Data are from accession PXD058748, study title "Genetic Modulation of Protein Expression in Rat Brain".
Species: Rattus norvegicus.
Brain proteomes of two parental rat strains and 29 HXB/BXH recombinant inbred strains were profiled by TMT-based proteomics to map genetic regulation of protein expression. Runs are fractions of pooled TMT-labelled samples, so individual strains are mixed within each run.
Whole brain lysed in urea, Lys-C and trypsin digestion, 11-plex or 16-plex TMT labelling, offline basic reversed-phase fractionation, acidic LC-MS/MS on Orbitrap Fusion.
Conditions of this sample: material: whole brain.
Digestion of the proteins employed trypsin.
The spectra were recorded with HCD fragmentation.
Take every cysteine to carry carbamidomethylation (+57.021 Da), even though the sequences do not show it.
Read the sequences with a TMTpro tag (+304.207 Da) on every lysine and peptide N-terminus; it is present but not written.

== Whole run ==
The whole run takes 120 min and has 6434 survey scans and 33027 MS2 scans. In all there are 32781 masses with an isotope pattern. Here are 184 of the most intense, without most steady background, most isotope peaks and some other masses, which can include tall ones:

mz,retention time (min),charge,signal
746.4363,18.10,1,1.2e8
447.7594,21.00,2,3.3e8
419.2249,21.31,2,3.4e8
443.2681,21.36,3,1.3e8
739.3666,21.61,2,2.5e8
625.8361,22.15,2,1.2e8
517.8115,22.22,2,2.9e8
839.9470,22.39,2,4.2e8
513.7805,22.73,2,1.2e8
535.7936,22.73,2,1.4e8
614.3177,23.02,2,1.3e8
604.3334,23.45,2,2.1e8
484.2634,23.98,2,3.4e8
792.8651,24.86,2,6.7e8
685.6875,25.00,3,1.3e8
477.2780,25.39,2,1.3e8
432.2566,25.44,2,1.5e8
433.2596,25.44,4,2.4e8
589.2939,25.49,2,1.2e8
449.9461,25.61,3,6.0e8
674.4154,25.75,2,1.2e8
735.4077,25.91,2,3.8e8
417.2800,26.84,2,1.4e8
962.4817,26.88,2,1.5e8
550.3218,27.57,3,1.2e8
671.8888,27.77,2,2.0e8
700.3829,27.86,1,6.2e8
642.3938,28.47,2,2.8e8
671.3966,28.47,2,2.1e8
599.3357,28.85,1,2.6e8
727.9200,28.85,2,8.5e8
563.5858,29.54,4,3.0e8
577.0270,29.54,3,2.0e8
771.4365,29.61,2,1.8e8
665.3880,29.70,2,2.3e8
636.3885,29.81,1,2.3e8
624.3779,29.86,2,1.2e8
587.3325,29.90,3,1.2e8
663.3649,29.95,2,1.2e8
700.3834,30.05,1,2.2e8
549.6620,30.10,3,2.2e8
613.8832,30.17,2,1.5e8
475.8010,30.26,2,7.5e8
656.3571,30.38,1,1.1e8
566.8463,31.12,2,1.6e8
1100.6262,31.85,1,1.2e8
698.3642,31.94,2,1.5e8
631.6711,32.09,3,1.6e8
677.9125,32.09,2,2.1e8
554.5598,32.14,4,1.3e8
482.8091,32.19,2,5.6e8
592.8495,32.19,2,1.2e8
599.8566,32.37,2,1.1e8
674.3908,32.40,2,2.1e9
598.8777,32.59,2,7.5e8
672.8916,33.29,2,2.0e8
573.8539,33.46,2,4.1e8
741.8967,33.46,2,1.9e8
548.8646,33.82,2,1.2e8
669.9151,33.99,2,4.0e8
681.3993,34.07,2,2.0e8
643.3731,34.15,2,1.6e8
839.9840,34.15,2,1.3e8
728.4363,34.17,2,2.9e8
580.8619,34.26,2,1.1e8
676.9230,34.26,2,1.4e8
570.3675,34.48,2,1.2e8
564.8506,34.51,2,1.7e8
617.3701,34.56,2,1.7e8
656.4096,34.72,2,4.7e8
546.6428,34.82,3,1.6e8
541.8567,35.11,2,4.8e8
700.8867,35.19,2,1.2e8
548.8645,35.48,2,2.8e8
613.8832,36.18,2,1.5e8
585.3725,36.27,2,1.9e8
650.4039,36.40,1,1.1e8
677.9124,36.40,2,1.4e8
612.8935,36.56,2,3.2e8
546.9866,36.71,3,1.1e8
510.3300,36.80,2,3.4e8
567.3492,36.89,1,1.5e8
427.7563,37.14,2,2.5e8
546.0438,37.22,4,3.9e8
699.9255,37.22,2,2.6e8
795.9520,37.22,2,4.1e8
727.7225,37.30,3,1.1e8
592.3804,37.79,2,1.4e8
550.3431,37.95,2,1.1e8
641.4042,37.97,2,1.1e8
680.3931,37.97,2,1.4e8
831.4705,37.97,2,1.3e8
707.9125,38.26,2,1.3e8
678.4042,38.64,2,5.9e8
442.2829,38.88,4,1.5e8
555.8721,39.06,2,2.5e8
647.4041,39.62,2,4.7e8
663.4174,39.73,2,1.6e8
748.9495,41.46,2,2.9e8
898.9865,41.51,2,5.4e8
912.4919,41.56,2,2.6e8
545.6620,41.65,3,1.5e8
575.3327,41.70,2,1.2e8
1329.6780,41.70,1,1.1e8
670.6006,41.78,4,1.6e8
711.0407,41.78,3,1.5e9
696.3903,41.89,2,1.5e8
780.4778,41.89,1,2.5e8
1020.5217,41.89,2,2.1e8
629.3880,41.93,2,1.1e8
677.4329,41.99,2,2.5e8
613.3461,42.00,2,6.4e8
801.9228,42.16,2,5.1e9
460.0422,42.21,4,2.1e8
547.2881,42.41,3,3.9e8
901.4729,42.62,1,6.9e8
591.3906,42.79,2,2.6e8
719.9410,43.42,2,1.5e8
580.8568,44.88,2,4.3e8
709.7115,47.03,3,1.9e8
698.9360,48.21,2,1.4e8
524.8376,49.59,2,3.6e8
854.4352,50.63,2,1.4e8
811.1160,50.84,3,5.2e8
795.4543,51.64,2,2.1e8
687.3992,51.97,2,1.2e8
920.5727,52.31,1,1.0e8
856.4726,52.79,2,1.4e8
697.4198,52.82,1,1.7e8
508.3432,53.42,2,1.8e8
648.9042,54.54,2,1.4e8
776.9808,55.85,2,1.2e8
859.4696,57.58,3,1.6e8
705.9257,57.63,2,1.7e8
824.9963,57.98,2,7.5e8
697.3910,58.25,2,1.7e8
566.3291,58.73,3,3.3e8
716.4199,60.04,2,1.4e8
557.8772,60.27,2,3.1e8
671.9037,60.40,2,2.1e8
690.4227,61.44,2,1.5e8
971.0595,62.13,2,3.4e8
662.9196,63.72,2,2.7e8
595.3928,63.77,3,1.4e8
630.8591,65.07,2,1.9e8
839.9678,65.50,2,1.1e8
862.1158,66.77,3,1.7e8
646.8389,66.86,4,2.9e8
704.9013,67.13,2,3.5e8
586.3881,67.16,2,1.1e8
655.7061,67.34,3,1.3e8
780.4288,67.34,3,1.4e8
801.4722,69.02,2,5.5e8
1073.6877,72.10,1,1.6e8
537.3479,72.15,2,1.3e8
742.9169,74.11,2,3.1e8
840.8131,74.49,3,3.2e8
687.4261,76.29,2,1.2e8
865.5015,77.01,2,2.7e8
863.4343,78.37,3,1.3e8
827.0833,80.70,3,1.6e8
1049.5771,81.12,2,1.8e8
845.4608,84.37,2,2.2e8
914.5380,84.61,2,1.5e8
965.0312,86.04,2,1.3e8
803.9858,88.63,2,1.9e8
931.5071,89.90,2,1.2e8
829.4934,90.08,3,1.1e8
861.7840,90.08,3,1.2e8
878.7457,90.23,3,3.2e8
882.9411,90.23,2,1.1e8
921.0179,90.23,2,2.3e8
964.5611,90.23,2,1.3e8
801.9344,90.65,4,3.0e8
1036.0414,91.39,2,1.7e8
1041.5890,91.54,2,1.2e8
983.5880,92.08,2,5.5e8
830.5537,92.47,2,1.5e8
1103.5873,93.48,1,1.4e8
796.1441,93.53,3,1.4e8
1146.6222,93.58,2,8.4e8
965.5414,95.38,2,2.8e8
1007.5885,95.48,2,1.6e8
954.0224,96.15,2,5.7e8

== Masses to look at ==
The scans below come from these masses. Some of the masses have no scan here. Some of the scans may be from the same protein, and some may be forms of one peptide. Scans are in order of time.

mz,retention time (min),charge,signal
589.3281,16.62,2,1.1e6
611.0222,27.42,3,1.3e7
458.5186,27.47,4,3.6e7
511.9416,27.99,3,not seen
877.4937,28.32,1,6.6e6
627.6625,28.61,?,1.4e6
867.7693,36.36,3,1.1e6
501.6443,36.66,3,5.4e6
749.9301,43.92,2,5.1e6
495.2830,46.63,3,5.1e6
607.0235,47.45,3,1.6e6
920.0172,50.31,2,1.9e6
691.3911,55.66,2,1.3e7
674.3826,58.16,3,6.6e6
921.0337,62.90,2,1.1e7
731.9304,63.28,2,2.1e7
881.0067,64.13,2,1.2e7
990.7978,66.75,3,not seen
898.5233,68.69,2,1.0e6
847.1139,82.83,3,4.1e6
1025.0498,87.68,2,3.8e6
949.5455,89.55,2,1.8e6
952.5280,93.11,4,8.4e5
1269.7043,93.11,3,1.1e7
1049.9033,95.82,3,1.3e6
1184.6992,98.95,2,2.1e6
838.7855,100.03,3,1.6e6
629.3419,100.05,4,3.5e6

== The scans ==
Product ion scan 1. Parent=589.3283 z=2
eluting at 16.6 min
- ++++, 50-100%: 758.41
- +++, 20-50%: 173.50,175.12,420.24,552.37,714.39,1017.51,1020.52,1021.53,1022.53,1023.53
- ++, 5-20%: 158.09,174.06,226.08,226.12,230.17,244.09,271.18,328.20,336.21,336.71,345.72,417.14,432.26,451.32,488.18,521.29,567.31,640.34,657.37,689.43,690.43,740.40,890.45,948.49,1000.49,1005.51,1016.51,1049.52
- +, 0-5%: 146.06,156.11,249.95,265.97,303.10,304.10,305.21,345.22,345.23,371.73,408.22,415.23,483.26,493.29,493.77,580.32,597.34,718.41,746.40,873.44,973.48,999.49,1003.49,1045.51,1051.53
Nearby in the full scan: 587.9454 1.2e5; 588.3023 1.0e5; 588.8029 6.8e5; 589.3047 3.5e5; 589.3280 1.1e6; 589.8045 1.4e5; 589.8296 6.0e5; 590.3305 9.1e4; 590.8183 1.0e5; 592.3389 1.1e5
Candidates:
- DTPQSGLR, 99%
Source protein: Thioredoxin-related transmembrane protein 1 (Tmx1, A0A8I6A1Z5)
Explained peaks: 158.09 y1-NH3 | 175.12 y1 | 271.18 y2-NH3 | 305.21 whole tag | 328.20 y3-NH3 | 345.23 y3 | 415.23 y4-NH3 | 420.24 b1 | 432.26 y4 | 483.26 PQSGL internal | 493.29 a2 | 521.29 b2 | 580.32 precursor-H2O 2+ | 640.34 y6-NH3 | 657.37 y6 | 718.41 a4 | 740.40 y7-H2O | 746.40 b4 | 758.41 y7 | 890.45 b6

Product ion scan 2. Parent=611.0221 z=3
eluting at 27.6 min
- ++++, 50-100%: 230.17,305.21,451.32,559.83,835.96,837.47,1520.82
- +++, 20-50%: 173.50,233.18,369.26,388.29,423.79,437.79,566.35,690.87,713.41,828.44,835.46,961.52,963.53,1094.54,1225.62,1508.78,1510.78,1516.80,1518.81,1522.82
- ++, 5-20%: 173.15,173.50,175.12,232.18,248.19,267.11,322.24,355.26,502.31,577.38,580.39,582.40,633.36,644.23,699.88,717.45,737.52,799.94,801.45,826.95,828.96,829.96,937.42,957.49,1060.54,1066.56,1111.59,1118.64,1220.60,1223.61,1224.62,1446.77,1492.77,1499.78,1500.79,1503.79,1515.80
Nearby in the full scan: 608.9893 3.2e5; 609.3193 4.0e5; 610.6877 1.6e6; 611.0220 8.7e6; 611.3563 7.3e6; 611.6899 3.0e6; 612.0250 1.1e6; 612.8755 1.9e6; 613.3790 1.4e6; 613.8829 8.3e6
Candidates:
- KHEDFDK, 99%
Source protein: Spectrin alpha chain, non-erythrocytic 1 (Sptan1, P16086)
Explained peaks: 305.21 whole tag | 369.26 b1 2+ | 437.79 b2 2+ | 451.32 y1 | 502.31 b3 2+ | 559.83 b4 2+ | 566.35 y2 | 633.36 b5 2+ | 690.87 b6 2+ | 713.41 y3 | 737.52 b1 | 828.44 y4 | 957.49 y5 | 1094.54 y6 | 1118.64 b4

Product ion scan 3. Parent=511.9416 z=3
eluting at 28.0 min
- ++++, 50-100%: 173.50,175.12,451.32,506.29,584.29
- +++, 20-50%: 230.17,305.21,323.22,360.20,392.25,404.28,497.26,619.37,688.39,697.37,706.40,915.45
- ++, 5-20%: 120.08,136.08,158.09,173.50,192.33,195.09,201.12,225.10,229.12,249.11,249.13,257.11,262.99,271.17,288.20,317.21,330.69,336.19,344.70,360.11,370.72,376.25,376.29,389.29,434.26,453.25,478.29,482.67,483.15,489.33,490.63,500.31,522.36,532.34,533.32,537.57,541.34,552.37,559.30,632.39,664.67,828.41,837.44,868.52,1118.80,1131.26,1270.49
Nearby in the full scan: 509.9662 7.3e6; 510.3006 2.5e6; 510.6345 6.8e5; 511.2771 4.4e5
Candidates:
- SNLSMISHGQR, 99%
Source protein: STE20-related kinase adapter protein alpha (Strada, Q7TNZ6)
Explained peaks: 158.09 y1-NH3 | 175.12 y1 | 195.09 HG internal | 201.12 LS internal | 225.10 SH internal | 249.13 y4 2+ | 305.21 whole tag | 360.20 y3 | 392.25 b1 | 478.29 a2 | 497.26 y4 | 506.29 b2 | 584.29 y5 | 619.37 b3 | 688.39 b4-H2O | 697.37 y6 | 706.40 b4 | 828.41 y7 | 837.44 b5 | 915.45 y8

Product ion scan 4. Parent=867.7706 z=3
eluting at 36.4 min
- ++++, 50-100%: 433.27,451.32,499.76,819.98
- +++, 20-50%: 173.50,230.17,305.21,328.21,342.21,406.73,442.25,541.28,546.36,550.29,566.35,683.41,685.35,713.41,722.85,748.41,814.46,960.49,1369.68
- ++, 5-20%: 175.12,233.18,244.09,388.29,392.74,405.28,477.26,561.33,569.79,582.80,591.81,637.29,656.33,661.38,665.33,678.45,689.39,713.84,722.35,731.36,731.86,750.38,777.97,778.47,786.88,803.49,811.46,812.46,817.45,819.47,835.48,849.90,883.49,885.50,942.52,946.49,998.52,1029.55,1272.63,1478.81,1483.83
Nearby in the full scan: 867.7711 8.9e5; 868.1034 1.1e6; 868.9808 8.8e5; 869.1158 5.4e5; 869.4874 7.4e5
Candidates:
- QQQQEQSAPPSQPDGQLQFR, 99%
Source protein: Nucleobindin-1 (Nucb1, Q63083)
Explained peaks: 175.12 y1 | 305.21 whole tag | 405.28 a1 | 433.27 b1 | 561.33 b2 | 685.35 y12 2+ | 689.39 b3 | 748.41 y6 | 817.45 b4 | 946.49 b5 | 960.49 y8 | 1272.63 y11 | 1369.68 y12

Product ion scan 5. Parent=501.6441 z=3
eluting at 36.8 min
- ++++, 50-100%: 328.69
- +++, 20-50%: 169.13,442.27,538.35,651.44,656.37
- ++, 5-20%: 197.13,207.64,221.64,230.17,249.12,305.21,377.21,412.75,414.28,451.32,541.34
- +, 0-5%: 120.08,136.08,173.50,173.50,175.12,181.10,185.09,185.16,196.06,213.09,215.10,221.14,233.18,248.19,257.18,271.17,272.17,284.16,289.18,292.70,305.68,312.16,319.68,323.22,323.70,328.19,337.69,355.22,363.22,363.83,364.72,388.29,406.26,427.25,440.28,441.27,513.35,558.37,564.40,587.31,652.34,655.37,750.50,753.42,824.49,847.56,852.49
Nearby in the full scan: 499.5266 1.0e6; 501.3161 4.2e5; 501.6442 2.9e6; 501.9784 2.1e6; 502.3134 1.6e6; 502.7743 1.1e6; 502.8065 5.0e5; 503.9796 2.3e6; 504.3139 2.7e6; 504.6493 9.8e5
Candidates:
- HVDPVISK, 99%
Source protein: Microtubule-associated protein 7 (Map7, A0ABK0L9L9)
Explained peaks: 169.13 PV-CO internal | 185.09 DP-CO internal | 197.13 PV internal | 213.09 DP internal | 215.10 VD internal | 221.64 b1 2+ | 271.17 b2 2+ | 305.21 whole tag | 312.16 VDP internal | 319.68 b3-H2O 2+ | 328.69 b3 2+ | 377.21 b4 2+ | 414.28 a1 | 442.27 b1 | 451.32 y1 | 513.35 a2 | 538.35 y2 | 541.34 b2 | 651.44 y3 | 656.37 b3 | 750.50 y4 | 753.42 b4 | 824.49 a5 | 847.56 y5 | 852.49 b5

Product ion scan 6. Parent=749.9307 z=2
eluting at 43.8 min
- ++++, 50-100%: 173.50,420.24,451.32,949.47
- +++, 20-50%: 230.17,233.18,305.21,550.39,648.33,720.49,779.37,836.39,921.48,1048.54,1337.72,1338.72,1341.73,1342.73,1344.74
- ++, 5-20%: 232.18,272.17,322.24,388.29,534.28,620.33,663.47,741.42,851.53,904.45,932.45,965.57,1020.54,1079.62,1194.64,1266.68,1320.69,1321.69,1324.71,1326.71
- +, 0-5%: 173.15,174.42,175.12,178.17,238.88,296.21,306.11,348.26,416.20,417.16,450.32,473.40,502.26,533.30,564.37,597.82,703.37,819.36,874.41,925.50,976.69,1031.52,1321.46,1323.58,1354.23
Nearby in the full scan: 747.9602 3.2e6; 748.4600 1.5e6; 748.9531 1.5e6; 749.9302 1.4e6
Candidates:
- DNNMGLVK, 99%
Source protein: COP9 signalosome complex subunit 3 (Cops3, Q68FW9)
Explained peaks: 305.21 whole tag | 416.20 NMGL internal | 417.16 NNMG internal | 420.24 b1 | 451.32 y1 | 534.28 b2 | 550.39 y2 | 620.33 a3 | 648.33 b3 | 663.47 y3 | 720.49 y4 | 741.42 precursor-NH3 2+ | 779.37 b4 | 819.36 b5-NH3 | 836.39 b5 | 851.53 y5 | 921.48 a6 | 932.45 b6-NH3 | 949.47 b6 | 965.57 y6 | 1020.54 a7 | 1031.52 b7-NH3 | 1048.54 b7 | 1079.62 y7

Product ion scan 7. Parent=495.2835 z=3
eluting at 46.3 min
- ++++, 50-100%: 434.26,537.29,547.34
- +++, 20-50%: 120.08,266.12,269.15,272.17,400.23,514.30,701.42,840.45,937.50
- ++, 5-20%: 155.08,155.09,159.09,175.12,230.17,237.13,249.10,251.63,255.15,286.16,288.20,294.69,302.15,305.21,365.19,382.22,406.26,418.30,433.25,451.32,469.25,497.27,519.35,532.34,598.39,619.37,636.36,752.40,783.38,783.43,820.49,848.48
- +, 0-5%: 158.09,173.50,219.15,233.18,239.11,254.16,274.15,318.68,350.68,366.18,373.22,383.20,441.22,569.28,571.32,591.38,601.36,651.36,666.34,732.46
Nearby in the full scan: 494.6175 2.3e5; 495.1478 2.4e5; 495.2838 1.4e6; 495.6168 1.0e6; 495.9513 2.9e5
Candidates:
- EIPGFVHQPR, 99%
Source protein: Proliferation-inducing protein 13 (C13h1orf21, A6ICT2)
Explained peaks: 120.08 imm F | 155.08 PG internal | 158.09 y1-NH3 | 175.12 y1 | 237.13 VH internal | 254.16 y2-H2O | 255.15 y2-NH3 | 266.12 HQ internal | 269.15 y4 2+ | 272.17 y2 | 302.15 PGF internal | 305.21 whole tag | 318.68 y5 2+ | 365.19 VHQ internal | 382.22 y3-H2O | 383.20 y3-NH3 | 400.23 y3 | 406.26 a1 | 434.26 b1 | 441.22 GFVH internal | 469.25 y8 2+ | 519.35 a2 | 537.29 y4 | 547.34 b2 | 636.36 y5 | 666.34 PGFVHQ internal | 701.42 b4 | 783.43 y6 | 820.49 a5 | 840.45 y7 | 848.48 b5 | 937.50 y8

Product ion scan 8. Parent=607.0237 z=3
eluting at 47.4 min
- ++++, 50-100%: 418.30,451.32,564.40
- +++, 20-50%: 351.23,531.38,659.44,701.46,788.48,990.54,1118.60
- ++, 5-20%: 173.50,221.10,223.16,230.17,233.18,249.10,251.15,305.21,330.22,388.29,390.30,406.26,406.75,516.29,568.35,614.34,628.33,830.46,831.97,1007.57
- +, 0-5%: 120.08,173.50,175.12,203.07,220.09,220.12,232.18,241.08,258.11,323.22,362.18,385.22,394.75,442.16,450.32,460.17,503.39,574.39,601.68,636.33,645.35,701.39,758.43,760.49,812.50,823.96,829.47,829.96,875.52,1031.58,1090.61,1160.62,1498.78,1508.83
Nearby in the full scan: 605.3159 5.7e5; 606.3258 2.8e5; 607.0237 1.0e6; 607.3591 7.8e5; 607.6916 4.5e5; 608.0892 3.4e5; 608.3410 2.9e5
Candidates:
- LIQESDQHLK, 99%
Source protein: Transcription elongation regulator 1 (Tcerg1, A0ABK0LU61)
Explained peaks: 203.07 SD internal | 223.16 HL-CO internal | 251.15 HL internal | 258.11 QE internal | 305.21 whole tag | 351.23 y3 2+ | 390.30 a1 | 406.75 y4-NH3 2+ | 418.30 b1 | 451.32 y1 | 460.17 QESD internal | 503.39 a2 | 516.29 y6 2+ | 531.38 b2 | 564.40 y2 | 628.33 b8 2+ | 636.33 y8-NH3 2+ | 659.44 b3 | 701.39 y9 2+ | 701.46 y3 | 760.49 a4 | 788.48 b4 | 812.50 y4-NH3 | 875.52 b5 | 990.54 b6 | 1031.58 y6 | 1090.61 a7 | 1118.60 b7 | 1160.62 y7

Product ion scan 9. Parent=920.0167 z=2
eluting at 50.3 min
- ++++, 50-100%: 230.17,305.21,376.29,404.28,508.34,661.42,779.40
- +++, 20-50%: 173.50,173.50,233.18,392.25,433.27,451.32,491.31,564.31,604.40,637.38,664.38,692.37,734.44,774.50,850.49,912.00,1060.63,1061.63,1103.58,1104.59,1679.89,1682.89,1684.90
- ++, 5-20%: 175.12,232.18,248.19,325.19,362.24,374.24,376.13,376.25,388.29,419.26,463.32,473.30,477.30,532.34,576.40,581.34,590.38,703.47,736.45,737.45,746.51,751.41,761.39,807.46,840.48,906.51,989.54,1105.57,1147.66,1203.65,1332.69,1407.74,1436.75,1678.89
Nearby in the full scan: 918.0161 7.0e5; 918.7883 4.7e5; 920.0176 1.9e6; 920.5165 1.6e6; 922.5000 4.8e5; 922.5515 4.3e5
Candidates:
- VCQSPINVEGK, 99%
Source protein: Type 1 phosphatidylinositol 4,5-bisphosphate 4-phosphatase (Pip4p1, Q5PPM8)
Explained peaks: 305.21 whole tag | 325.19 PIN internal | 376.13 CQS internal | 376.29 a1 | 404.28 b1 | 451.32 y1 | 491.31 y2-NH3 | 508.34 y2 | 564.31 b2 | 637.38 y3 | 664.38 a3 | 692.37 b3 | 736.45 y4 | 751.41 a4 | 761.39 b4-H2O | 779.40 b4 | 850.49 y5 | 989.54 b6 | 1060.63 y7 | 1061.63 y7 isotope | 1103.58 b7 | 1104.59 b7 isotope | 1147.66 y8

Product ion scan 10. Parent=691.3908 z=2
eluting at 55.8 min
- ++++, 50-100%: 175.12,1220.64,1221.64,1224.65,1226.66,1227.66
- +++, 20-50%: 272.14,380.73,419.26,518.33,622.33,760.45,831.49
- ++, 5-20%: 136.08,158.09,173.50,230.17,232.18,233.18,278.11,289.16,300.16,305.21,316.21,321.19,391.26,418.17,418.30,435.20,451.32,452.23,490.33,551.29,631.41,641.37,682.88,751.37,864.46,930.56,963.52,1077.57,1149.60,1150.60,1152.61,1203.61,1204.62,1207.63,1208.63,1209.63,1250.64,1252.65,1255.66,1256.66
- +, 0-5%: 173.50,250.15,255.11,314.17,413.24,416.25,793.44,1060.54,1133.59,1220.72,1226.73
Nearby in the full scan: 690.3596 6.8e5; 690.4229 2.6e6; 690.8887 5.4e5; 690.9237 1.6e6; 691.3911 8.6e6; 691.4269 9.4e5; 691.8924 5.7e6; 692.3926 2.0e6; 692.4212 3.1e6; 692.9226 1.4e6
Candidates:
- NVIEAVYNR, 99%
Source protein: Protein phosphatase 1A (Ppm1a, P20650)
Explained peaks: 136.08 imm Y | 158.09 y1-NH3 | 175.12 y1 | 272.14 y2-NH3 | 289.16 y2 | 300.16 EAV internal | 305.21 whole tag | 314.17 IEA internal | 391.26 a1 | 413.24 VIEA internal | 419.26 b1 | 435.20 y3-NH3 | 452.23 y3 | 490.33 a2 | 518.33 b2 | 551.29 y4 | 622.33 y5 | 631.41 b3 | 682.88 precursor-NH3 2+ | 751.37 y6 | 760.45 b4 | 831.49 b5 | 864.46 y7 | 930.56 b6 | 963.52 y8

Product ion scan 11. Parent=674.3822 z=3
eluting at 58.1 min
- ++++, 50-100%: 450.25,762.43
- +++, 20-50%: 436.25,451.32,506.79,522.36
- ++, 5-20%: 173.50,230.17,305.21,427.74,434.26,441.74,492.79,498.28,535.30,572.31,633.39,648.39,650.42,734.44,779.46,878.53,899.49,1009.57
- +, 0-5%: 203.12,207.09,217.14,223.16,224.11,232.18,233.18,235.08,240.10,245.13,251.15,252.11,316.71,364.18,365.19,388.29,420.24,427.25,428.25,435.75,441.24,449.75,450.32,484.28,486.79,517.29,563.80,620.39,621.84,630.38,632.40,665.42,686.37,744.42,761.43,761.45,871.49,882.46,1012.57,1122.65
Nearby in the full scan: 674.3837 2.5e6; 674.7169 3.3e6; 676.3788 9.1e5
Candidates:
- ETLNHLMVEQAK, 99%
Source protein: Unconventional myosin-Va (Myo5a, Q9QYF3)
Explained peaks: 217.14 LM-CO internal | 223.16 HL-CO internal | 224.11 NH-CO internal | 245.13 LM internal | 251.15 HL internal | 252.11 NH internal | 305.21 whole tag | 365.19 LNH internal | 434.26 b1 | 441.24 b5-H2O 2+ | 441.74 b5-NH3 2+ | 450.25 b5 2+ | 451.32 y1 | 498.28 b6-NH3 2+ | 506.79 b6 2+ | 517.29 b2-H2O | 522.36 y2 | 535.30 b2 | 563.80 b7-NH3 2+ | 572.31 b7 2+ | 620.39 a3 | 621.84 b8 2+ | 630.38 b3-H2O | 632.40 y3-H2O | 633.39 y3-NH3 | 648.39 b3 | 650.42 y3 | 686.37 b9 2+ | 734.44 a4 | 744.42 b4-H2O | 761.45 y4-H2O | 762.43 b4 | 779.46 y4 | 871.49 a5 | 878.53 y5 | 882.46 b5-NH3 | 899.49 b5 | 1009.57 y6 | 1012.57 b6 | 1122.65 y7

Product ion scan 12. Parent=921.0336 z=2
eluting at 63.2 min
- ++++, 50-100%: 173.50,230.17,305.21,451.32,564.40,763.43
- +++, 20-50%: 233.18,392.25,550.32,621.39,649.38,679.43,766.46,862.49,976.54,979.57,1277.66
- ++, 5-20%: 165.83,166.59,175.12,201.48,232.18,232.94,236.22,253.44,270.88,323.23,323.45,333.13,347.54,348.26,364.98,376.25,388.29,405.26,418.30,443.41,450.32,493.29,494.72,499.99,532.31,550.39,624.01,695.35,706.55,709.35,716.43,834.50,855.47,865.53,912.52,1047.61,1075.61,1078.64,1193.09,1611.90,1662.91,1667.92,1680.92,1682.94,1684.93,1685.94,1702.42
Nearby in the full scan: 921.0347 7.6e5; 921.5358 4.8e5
Candidates:
- STGVNVNVSDLK, 99%
Source protein: Lysophospholipase D GDPD1 (Gdpd1, Q0VGK4)
Explained peaks: 305.21 whole tag | 392.25 b1 | 451.32 y1 | 493.29 b2 | 532.31 b3-H2O | 550.32 b3 | 564.40 y2 | 621.39 a4 | 649.38 b4 | 679.43 y3 | 763.43 b5 | 766.46 y4 | 834.50 a6 | 862.49 b6 | 865.53 y5 | 912.52 precursor-NH3 2+ | 976.54 b7 | 979.57 y6 | 1047.61 a8 | 1075.61 b8 | 1078.64 y7 | 1277.66 b10

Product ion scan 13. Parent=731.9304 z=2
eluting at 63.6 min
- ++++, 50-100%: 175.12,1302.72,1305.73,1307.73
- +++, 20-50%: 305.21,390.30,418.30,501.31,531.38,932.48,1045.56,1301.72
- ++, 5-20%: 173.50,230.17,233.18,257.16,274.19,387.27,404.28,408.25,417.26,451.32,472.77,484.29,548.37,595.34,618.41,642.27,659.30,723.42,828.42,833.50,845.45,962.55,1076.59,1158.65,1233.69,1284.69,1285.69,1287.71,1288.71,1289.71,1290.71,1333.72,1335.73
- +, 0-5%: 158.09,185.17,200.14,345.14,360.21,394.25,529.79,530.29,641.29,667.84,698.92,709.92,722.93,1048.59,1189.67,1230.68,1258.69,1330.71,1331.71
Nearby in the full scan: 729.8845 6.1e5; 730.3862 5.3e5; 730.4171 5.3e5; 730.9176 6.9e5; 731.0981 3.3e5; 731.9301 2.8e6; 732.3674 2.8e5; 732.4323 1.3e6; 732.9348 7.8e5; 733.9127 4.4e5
Candidates:
- IISNTENLVR, 99%
Source protein: Phosphoserine aminotransferase (Psat1, A0A0G2KAC0)
Explained peaks: 158.09 y1-NH3 | 175.12 y1 | 257.16 y2-NH3 | 274.19 y2 | 305.21 whole tag | 345.14 NTE internal | 387.27 y3 | 390.30 a1 | 418.30 b1 | 484.29 y4-NH3 | 501.31 y4 | 531.38 b2 | 618.41 b3 | 722.93 precursor-H2O 2+ | 723.42 precursor-NH3 2+ | 828.42 y7-NH3 | 833.50 b5 | 845.45 y7 | 932.48 y8 | 962.55 b6 | 1045.56 y9 | 1048.59 a7 | 1076.59 b7 | 1189.67 b8

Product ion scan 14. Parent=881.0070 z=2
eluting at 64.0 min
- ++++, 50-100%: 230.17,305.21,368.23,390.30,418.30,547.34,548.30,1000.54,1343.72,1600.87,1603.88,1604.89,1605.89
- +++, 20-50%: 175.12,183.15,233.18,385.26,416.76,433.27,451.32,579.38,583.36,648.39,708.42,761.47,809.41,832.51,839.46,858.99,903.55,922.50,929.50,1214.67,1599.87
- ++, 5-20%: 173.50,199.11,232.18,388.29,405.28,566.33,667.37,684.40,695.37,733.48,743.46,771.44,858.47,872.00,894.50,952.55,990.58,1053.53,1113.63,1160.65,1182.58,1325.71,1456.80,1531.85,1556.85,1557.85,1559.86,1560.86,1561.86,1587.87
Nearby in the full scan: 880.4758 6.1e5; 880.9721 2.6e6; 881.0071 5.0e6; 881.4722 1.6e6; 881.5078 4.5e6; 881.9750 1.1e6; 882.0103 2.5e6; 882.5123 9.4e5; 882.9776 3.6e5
Candidates:
- IETIAASSTPTPIR, 99%
Source protein: Arf-GAP with GTPase, ANK repeat and PH domain-containing protein 3 (Agap3, A0A0G2K2D4)
Explained peaks: 175.12 y1 | 199.11 TP internal | 305.21 whole tag | 368.23 y3-NH3 | 385.26 y3 | 390.30 a1 | 418.30 b1 | 547.34 b2 | 566.33 y5-NH3 | 583.36 y5 | 648.39 b3 | 667.37 y6-NH3 | 684.40 y6 | 733.48 a4 | 743.46 b4-H2O | 761.47 b4 | 771.44 y7 | 832.51 b5 | 858.47 y8 | 872.00 precursor-H2O 2+ | 903.55 b6 | 929.50 y9 | 990.58 b7 | 1000.54 y10 | 1113.63 y11 | 1160.65 b9-H2O | 1214.67 y12 | 1325.71 y13-H2O | 1343.72 y13
Likely also present: QDFNLMEQK/2 at m/z 880.98, with 451.32 y1 | 548.30 b2 | 579.38 y2 | 695.37 b3 | 708.42 y3 | 809.41 b4 | 839.46 y4 | 922.50 b5 | 952.55 y5 | 1053.53 b6 | 1182.58 b7

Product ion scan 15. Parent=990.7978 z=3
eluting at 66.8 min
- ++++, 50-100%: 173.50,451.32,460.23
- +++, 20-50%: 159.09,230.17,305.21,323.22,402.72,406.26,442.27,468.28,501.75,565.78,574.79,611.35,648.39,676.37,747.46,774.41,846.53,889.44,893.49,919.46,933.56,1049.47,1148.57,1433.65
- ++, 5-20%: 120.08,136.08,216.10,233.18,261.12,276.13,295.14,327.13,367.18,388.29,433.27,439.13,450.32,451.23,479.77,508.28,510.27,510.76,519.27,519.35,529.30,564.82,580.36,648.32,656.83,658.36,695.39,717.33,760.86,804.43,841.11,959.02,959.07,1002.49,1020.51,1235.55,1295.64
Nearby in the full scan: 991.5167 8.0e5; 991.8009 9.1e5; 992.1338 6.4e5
Candidates:
- HSFQDTQFQNPTWCDYCK, 99%
Source protein: PDZ domain-containing protein 8 (Pdzd8, D3ZXY2)
Explained peaks: 120.08 imm F | 136.08 imm Y | 159.09 imm W | 276.13 FQ internal | 305.21 whole tag | 402.72 b4 2+ | 439.13 CDY internal | 442.27 b1 | 451.23 b5-H2O 2+ | 451.32 y1 | 460.23 b5 2+ | 501.75 b6-H2O 2+ | 510.76 b6 2+ | 529.30 b2 | 565.78 b7-H2O 2+ | 574.79 b7 2+ | 611.35 y2 | 648.32 b8 2+ | 658.36 b3-H2O | 676.37 b3 | 717.33 y8 2+ | 760.86 b10-NH3 2+ | 774.41 y3 | 804.43 b4 | 889.44 y4 | 919.46 b5 | 1002.49 b6-H2O | 1020.51 b6 | 1049.47 y5 | 1148.57 b7 | 1235.55 y6 | 1295.64 b8 | 1433.65 y8

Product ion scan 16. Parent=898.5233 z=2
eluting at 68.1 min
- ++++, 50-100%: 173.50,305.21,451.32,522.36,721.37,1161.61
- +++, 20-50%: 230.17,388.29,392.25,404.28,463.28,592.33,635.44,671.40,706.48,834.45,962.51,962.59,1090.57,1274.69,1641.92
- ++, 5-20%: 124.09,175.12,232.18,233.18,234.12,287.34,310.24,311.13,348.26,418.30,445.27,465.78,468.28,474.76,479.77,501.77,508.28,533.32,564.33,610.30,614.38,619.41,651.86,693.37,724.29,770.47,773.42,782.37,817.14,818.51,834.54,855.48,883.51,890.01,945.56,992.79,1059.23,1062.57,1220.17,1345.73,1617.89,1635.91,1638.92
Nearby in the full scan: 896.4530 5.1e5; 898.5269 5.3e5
Candidates:
- SAEELQQALAK, 99%
Source protein: Golgin subfamily A member 4 (Golga4, Q5U4E6)
Explained peaks: 305.21 whole tag | 392.25 b1 | 445.27 b2-H2O | 451.32 y1 | 463.28 b2 | 522.36 y2 | 564.33 a3 | 592.33 b3 | 635.44 y3 | 693.37 a4 | 706.48 y4 | 721.37 b4 | 834.45 b5 | 834.54 y5 | 890.01 precursor-NH3 2+ | 945.56 y6-NH3 | 962.51 b6 | 962.59 y6 | 1062.57 a7 | 1090.57 b7 | 1161.61 b8 | 1274.69 b9 | 1345.73 b10

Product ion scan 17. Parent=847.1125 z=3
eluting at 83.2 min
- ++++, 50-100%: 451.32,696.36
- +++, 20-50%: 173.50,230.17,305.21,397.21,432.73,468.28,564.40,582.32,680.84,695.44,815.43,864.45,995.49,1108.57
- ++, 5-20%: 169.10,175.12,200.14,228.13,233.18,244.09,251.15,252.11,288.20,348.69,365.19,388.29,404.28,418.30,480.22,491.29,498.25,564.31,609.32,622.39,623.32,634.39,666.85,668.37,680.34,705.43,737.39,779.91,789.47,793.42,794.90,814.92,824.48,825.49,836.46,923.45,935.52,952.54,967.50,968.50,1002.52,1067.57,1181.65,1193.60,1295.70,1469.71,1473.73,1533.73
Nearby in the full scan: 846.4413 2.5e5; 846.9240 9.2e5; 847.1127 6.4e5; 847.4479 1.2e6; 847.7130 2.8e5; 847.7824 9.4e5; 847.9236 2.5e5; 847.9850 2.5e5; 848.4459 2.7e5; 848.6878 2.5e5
Candidates:
- YNNPAMLHNIDQEMLK, 99%
Source protein: COP9 signalosome complex subunit 3 (Cops3, Q68FW9)
Explained peaks: 169.10 PA internal | 200.14 NI-CO internal | 228.13 NI internal | 244.09 DQ internal | 251.15 LH internal | 252.11 HN internal | 305.21 whole tag | 365.19 LHN internal | 451.32 y1 | 468.28 b1 | 480.22 HNID internal | 564.31 b2-H2O | 564.40 y2 | 582.32 b2 | 623.32 b8 2+ | 668.37 a3 | 680.34 b9 2+ | 680.84 b9 2+ isotope | 695.44 y3 | 696.36 b3 | 793.42 b4 | 824.48 y4 | 836.46 a5 | 864.45 b5 | 935.52 y5-NH3 | 952.54 y5 | 967.50 a6 | 995.49 b6 | 1067.57 y6 | 1108.57 b7

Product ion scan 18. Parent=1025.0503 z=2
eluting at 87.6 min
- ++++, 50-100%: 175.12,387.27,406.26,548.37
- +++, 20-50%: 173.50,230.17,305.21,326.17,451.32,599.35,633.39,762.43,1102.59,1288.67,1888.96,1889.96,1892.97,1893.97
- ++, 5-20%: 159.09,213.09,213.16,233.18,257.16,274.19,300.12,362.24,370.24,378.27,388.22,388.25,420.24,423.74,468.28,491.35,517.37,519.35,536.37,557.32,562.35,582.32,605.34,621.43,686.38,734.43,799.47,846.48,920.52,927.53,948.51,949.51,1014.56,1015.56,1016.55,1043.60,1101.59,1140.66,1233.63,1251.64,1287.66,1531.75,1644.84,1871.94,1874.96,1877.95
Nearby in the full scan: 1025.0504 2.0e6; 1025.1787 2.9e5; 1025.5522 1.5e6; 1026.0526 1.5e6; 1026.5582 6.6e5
Candidates:
- TLNEWSSQISPDLVR, 99%
Source protein: Glutamate--cysteine ligase regulatory subunit (Gclm, P48508)
Explained peaks: 159.09 imm W | 175.12 y1 | 213.09 PD internal | 213.16 LV internal | 257.16 y2-NH3 | 274.19 y2 | 300.12 SPD internal | 305.21 whole tag | 326.17 PDL internal | 370.24 y3-NH3 | 378.27 a1 | 387.27 y3 | 406.26 b1 | 491.35 a2 | 519.35 b2 | 582.32 y5-NH3 | 599.35 y5 | 633.39 b3 | 686.38 y6 | 734.43 a4 | 762.43 b4 | 799.47 y7 | 920.52 a5 | 927.53 y8 | 948.51 b5 | 949.51 b5 isotope | 1014.56 y9 | 1015.56 y9 isotope | 1016.55 precursor-NH3 2+ | 1101.59 y10 | 1287.66 y11

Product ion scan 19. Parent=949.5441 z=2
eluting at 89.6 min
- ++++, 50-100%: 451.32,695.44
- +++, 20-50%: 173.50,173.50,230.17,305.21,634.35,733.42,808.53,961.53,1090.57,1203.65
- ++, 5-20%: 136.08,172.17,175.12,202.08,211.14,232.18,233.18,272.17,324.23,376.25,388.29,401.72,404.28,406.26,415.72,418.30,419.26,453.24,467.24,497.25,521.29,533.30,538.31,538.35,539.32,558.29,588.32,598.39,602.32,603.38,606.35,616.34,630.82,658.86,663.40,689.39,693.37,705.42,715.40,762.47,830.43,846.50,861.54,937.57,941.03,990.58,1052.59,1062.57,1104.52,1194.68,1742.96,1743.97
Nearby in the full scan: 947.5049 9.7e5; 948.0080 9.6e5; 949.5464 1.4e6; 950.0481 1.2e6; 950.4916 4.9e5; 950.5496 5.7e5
Candidates:
- NNTVIDELPFK, 99%
Source protein: GRB2-associated-binding protein 2 (Gab2, Q9EQH1)
Explained peaks: 211.14 LP internal | 305.21 whole tag | 419.26 b1 | 451.32 y1 | 533.30 b2 | 598.39 y2 | 606.35 a3 | 616.34 b3-H2O | 634.35 b3 | 695.44 y3 | 705.42 a4 | 715.40 b4-H2O | 733.42 b4 | 808.53 y4 | 846.50 b5 | 937.57 y5 | 941.03 precursor-NH3 2+ | 961.53 b6 | 1052.59 y6 | 1062.57 a7 | 1090.57 b7 | 1203.65 b8

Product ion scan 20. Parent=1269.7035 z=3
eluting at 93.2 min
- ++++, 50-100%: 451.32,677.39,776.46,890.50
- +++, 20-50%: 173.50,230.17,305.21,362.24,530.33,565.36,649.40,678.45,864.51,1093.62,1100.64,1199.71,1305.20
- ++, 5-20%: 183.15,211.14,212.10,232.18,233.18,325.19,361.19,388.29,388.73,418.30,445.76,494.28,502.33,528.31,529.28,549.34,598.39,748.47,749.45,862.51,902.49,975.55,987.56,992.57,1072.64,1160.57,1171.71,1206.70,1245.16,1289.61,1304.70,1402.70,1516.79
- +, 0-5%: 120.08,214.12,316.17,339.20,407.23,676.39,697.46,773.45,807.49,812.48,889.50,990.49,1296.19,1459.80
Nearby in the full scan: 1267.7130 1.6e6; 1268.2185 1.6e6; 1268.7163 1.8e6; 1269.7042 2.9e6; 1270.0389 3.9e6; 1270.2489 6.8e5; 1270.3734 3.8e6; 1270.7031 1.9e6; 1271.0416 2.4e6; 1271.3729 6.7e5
Candidates:
- GPAFVNPLVPENKEEEELITQGELNK, 99%
Source protein: Acyl-CoA thioesterase 9 (Acot9, F7ETS0)
Explained peaks: 120.08 imm F | 183.15 PL-CO internal | 211.14 PL internal | 212.10 NP internal | 214.12 VN internal | 305.21 whole tag | 316.17 PAF internal | 325.19 NPL internal | 361.19 FVN internal | 362.24 b1 | 451.32 y1 | 502.33 a3 | 529.28 PAFVN internal | 530.33 b3 | 565.36 y2 | 649.40 a4 | 676.39 ENK internal | 677.39 b4 | 678.45 y3 | 748.47 a5 | 773.45 PENK internal | 776.46 b5 | 807.49 y4 | 862.51 a6 | 864.51 y5 | 890.50 b6 | 902.49 PENKE internal | 975.55 y6-NH3 | 987.56 b7 | 992.57 y6 | 1072.64 a8 | 1093.62 y7 | 1100.64 b8 | 1171.71 a9 | 1199.71 b9 | 1206.70 y8 | 1296.19 y17-NH3 2+ | 1304.70 y17 2+ | 1305.20 y17 2+ isotope

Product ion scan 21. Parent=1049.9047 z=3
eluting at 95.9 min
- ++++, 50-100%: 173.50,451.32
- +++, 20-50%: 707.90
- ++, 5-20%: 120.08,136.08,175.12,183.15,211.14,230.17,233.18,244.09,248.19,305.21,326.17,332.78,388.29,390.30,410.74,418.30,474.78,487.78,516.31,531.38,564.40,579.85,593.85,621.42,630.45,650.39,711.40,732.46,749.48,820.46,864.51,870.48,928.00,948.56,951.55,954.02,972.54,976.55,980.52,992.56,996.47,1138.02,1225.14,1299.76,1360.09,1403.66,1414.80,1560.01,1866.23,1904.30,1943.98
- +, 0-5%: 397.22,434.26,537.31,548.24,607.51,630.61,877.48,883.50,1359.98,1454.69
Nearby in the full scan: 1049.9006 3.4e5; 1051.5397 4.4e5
Candidates:
- RFPDGVPLLDPIDDMGIQDQGLK, 99%
Source protein: Exosome RNA helicase MTR4 (Mtrex, A0A8I5ZXU0)
Explained peaks: 120.08 imm F | 183.15 PL-CO internal | 211.14 PL internal | 244.09 QD internal | 305.21 whole tag | 326.17 LDP internal | 410.74 b4 2+ | 451.32 y1 | 487.78 y6-H2O 2+ | 537.31 b7 2+ | 564.40 y2 | 593.85 b8 2+ | 621.42 y3 | 650.39 b9 2+ | 707.90 b10 2+ | 732.46 y4-NH3 | 749.48 y4 | 820.46 b4 | 864.51 y5 | 870.48 b13 2+ | 877.48 b5 | 928.00 b14 2+ | 948.56 a6 | 976.55 b6 | 992.56 y6 | 1299.76 b9 | 1414.80 b10

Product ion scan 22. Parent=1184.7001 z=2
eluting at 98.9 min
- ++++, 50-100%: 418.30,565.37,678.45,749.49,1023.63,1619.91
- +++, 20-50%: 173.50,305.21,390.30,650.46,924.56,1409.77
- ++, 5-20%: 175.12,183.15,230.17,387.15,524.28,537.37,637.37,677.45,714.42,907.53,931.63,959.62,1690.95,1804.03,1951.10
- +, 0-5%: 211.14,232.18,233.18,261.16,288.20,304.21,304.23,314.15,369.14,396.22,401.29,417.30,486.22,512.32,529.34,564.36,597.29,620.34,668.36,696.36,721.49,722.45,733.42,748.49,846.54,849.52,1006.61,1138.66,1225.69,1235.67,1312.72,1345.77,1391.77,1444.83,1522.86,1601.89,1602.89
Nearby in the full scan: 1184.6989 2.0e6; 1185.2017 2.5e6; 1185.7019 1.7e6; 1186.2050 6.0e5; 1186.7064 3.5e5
Candidates:
- LFLAPLPSSDVPLGQQLLR, 99%
Source protein: Arf-GAP with GTPase, ANK repeat and PH domain-containing protein 3 (Agap3, A0A0G2K2D4)
Explained peaks: 175.12 y1 | 183.15 PL-CO internal | 211.14 PL internal | 261.16 FL internal | 288.20 y2 | 305.21 whole tag | 314.15 GQQ internal | 387.15 PSSD internal | 390.30 a1 | 396.22 PLGQ internal | 401.29 y3 | 418.30 b1 | 486.22 PSSDV internal | 512.32 y9 2+ | 524.28 PLGQQ internal | 529.34 y4 | 537.37 a2 | 565.37 b2 | 597.29 PLPSSD internal | 637.37 PLGQQL internal | 650.46 a3 | 678.45 b3 | 714.42 y6 | 721.49 a4 | 749.49 b4 | 846.54 b5 | 907.53 y8-NH3 | 924.56 y8 | 931.63 a6 | 959.62 b6 | 1006.61 y9-NH3 | 1023.63 y9 | 1138.66 y10 | 1225.69 y11 | 1312.72 y12 | 1345.77 b10 | 1391.77 y13-H2O | 1409.77 y13 | 1444.83 b11 | 1522.86 y14 | 1601.89 y15-H2O | 1602.89 y15-NH3 | 1619.91 y15 | 1690.95 y16 | 1804.03 y17 | 1951.10 y18

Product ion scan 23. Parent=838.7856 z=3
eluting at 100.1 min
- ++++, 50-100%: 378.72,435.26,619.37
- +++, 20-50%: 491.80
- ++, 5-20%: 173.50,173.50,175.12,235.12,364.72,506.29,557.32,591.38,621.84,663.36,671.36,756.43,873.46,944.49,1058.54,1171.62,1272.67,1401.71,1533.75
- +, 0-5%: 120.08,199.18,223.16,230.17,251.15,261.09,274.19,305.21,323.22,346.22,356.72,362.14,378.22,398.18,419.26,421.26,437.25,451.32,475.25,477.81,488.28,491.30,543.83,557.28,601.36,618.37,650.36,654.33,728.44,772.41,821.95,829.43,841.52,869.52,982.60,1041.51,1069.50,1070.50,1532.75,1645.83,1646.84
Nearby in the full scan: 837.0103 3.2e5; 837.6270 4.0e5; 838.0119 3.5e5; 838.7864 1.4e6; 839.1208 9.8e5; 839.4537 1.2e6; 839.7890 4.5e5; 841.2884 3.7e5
Candidates:
- NSLHLLMETLNATTPHYVR, 99%
Source protein: Unconventional myosin-Va (Myo5a, Q9QYF3)
Explained peaks: 175.12 y1 | 223.16 LH-CO internal | 235.12 PH internal | 251.15 LH internal | 261.09 ME internal | 274.19 y2 | 305.21 whole tag | 362.14 MET internal | 378.72 b4 2+ | 398.18 PHY internal | 419.26 b1 | 435.26 b5 2+ | 437.25 y3 | 488.28 b2-H2O | 491.80 b6 2+ | 506.29 b2 | 557.28 y4-NH3 | 557.32 b7 2+ | 591.38 a3 | 601.36 b3-H2O | 619.37 b3 | 621.84 b8 2+ | 654.33 y5-NH3 | 663.36 b9-H2O 2+ | 671.36 y5 | 728.44 a4 | 756.43 b4 | 772.41 y6 | 841.52 a5 | 869.52 b5 | 873.46 y7 | 944.49 y8 | 982.60 b6 | 1041.51 y9-NH3 | 1058.54 y9 | 1171.62 y10 | 1272.67 y11 | 1401.71 y12 | 1532.75 y13 | 1533.75 y13 isotope | 1645.83 y14 | 1646.84 y14 isotope

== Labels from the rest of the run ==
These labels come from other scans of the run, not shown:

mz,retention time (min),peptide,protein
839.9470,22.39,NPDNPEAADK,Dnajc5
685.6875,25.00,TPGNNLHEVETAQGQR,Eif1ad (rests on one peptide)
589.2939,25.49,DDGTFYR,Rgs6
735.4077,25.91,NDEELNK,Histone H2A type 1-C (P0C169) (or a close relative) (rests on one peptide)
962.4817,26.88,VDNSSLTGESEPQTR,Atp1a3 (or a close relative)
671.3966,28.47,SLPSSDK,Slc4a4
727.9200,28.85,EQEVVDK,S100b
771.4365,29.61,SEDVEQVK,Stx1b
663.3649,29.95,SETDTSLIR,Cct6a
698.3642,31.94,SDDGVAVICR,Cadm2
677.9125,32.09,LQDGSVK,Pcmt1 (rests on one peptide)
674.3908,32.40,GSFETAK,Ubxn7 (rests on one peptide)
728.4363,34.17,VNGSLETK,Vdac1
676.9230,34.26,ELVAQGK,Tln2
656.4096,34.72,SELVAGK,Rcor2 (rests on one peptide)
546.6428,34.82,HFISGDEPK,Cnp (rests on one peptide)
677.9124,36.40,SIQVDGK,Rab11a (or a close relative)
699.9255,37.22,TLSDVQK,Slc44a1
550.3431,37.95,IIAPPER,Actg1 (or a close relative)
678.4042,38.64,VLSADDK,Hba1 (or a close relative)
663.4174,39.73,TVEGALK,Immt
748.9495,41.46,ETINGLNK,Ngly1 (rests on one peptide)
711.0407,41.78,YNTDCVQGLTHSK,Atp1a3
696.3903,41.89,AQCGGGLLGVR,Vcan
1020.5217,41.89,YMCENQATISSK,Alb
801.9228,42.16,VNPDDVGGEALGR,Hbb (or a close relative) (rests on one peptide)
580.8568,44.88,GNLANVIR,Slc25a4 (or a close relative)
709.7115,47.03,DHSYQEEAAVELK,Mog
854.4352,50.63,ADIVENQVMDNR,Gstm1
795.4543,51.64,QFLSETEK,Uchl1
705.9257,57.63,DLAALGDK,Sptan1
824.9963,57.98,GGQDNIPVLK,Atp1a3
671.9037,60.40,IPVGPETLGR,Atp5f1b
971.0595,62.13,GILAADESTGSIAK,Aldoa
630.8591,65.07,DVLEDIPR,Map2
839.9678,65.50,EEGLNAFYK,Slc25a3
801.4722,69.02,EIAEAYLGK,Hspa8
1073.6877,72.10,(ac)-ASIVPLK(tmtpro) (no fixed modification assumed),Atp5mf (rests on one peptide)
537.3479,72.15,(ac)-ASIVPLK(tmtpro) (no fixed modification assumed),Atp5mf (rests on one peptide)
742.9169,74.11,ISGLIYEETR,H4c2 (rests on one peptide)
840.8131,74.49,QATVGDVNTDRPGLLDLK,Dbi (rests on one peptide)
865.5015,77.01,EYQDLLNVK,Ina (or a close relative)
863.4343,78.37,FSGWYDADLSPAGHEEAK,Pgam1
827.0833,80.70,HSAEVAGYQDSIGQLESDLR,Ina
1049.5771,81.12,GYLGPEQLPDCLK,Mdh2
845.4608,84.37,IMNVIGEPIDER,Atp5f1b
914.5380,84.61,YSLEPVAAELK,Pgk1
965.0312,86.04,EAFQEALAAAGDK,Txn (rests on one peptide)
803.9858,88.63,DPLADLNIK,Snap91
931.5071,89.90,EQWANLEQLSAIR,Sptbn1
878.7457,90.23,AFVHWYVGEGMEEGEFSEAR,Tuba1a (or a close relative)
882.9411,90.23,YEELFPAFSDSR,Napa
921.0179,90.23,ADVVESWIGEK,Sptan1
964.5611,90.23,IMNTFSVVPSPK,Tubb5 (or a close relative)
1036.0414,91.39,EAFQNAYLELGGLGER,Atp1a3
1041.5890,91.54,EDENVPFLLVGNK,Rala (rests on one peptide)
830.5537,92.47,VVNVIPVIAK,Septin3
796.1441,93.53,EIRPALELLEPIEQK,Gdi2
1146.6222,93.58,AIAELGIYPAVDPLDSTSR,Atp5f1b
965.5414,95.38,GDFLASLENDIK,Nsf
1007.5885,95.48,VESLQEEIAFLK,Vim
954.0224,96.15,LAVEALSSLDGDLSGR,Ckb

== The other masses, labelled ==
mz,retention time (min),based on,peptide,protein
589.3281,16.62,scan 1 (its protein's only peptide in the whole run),DTPQSGLR,Tmx1 (rests on one peptide)
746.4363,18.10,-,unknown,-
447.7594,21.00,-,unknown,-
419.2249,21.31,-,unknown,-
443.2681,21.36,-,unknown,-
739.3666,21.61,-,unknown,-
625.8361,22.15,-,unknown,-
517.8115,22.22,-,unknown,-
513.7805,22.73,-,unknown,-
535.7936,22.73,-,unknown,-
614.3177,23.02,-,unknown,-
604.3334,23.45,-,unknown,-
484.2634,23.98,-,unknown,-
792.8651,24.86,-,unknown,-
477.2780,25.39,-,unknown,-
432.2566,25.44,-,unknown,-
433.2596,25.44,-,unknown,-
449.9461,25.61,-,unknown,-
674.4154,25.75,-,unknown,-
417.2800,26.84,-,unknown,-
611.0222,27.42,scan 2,KHEDFDK,Sptan1
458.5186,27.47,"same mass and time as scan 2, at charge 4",KHEDFDK,Sptan1
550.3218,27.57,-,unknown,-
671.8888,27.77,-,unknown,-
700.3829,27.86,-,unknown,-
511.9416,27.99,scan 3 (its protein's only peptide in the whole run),SNLSMISHGQR,Strada (rests on one peptide)
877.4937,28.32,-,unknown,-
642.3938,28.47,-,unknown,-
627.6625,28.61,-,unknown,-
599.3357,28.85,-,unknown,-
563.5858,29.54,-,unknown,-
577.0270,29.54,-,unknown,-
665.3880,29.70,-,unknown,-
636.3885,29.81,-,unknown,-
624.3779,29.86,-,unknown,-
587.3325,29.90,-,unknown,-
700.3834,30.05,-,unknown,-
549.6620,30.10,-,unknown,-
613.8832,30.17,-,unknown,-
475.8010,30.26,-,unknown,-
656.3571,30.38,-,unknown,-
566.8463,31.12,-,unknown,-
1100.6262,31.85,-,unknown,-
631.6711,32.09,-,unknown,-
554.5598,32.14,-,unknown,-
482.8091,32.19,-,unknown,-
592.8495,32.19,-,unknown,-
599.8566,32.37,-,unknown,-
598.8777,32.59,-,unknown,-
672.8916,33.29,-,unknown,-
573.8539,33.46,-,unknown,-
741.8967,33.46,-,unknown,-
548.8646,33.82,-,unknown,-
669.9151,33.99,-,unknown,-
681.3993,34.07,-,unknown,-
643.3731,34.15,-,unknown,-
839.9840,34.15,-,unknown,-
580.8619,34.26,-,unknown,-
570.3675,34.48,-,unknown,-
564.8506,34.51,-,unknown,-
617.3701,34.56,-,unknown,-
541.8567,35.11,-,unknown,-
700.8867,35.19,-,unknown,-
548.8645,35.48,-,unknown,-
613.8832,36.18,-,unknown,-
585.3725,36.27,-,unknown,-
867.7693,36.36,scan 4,QQQQEQSAPPSQPDGQLQFR,Nucb1
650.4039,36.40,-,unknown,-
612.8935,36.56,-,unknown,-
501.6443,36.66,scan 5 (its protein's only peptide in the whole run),HVDPVISK,Map7 (rests on one peptide)
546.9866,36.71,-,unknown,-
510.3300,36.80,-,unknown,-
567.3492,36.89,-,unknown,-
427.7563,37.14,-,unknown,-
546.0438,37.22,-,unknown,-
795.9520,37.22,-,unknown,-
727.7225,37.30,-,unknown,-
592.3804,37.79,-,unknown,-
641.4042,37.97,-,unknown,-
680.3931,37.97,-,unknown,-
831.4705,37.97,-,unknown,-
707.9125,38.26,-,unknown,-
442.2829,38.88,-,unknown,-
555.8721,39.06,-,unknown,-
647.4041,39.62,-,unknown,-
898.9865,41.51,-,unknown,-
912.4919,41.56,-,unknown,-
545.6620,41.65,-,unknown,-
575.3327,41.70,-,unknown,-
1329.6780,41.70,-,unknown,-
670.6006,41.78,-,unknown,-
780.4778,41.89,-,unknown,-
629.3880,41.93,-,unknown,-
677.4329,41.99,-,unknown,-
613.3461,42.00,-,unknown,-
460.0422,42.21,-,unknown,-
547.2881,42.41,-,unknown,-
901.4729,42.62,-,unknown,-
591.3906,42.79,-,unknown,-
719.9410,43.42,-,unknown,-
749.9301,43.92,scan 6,DNNMGLVK,Cops3
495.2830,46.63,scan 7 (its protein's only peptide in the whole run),EIPGFVHQPR,C13h1orf21 (rests on one peptide)
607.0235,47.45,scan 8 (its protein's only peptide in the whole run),LIQESDQHLK,Tcerg1 (rests on one peptide)
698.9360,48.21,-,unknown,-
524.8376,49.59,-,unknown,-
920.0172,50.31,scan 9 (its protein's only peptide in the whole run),VCQSPINVEGK,Pip4p1 (rests on one peptide)
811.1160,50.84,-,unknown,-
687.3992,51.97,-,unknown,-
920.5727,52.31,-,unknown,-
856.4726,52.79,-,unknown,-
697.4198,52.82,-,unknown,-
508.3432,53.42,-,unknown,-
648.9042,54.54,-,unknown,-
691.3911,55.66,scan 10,NVIEAVYNR,Ppm1a
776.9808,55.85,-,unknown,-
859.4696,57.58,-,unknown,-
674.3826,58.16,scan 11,ETLNHLMVEQAK,Myo5a
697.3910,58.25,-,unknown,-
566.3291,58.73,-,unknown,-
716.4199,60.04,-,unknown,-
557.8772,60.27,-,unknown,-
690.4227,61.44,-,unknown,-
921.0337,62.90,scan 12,STGVNVNVSDLK,Gdpd1
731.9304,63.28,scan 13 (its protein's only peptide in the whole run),IISNTENLVR,Psat1 (rests on one peptide)
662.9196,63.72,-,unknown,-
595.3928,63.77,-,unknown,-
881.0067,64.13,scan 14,IETIAASSTPTPIR,Agap3
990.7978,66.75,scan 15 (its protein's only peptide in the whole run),HSFQDTQFQNPTWCDYCK,Pdzd8 (rests on one peptide)
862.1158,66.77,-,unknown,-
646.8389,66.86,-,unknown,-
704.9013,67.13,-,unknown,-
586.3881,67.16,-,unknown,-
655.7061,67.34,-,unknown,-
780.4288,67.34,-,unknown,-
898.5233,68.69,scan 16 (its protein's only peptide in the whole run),SAEELQQALAK,Golga4 (rests on one peptide)
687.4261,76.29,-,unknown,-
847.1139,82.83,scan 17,YNNPAMLHNIDQEMLK,Cops3
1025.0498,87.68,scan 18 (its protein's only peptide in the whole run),TLNEWSSQISPDLVR,Gclm (rests on one peptide)
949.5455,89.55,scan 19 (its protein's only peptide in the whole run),NNTVIDELPFK,Gab2 (rests on one peptide)
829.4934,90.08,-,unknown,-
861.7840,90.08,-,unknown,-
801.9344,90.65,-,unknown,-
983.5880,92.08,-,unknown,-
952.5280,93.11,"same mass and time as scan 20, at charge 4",GPAFVNPLVPENKEEEELITQGELNK,Acot9
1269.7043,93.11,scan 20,GPAFVNPLVPENKEEEELITQGELNK,Acot9
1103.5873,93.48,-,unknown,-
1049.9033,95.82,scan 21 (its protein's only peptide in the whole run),RFPDGVPLLDPIDDMGIQDQGLK,Mtrex (rests on one peptide)
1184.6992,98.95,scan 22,LFLAPLPSSDVPLGQQLLR,Agap3
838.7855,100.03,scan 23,NSLHLLMETLNATTPHYVR,Myo5a
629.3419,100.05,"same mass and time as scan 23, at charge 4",NSLHLLMETLNATTPHYVR,Myo5a

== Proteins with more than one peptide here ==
- Scans 6 and 17: 2 peptides of COP9 signalosome complex subunit 3 (Cops3, Q68FW9). These scans cover residues 289-296 and 367-382 of its 423 residues.
- Scans 11 and 23: 2 peptides of Unconventional myosin-Va (Myo5a, Q9QYF3). These scans cover residues 641-659 and 1039-1050 of its 1828 residues.
- Scans 14 and 22: 2 peptides of Arf-GAP with GTPase, ANK repeat and PH domain-containing protein 3 (Agap3, A0A0G2K2D4). These scans cover residues 351-364 and 771-789 of its 909 residues.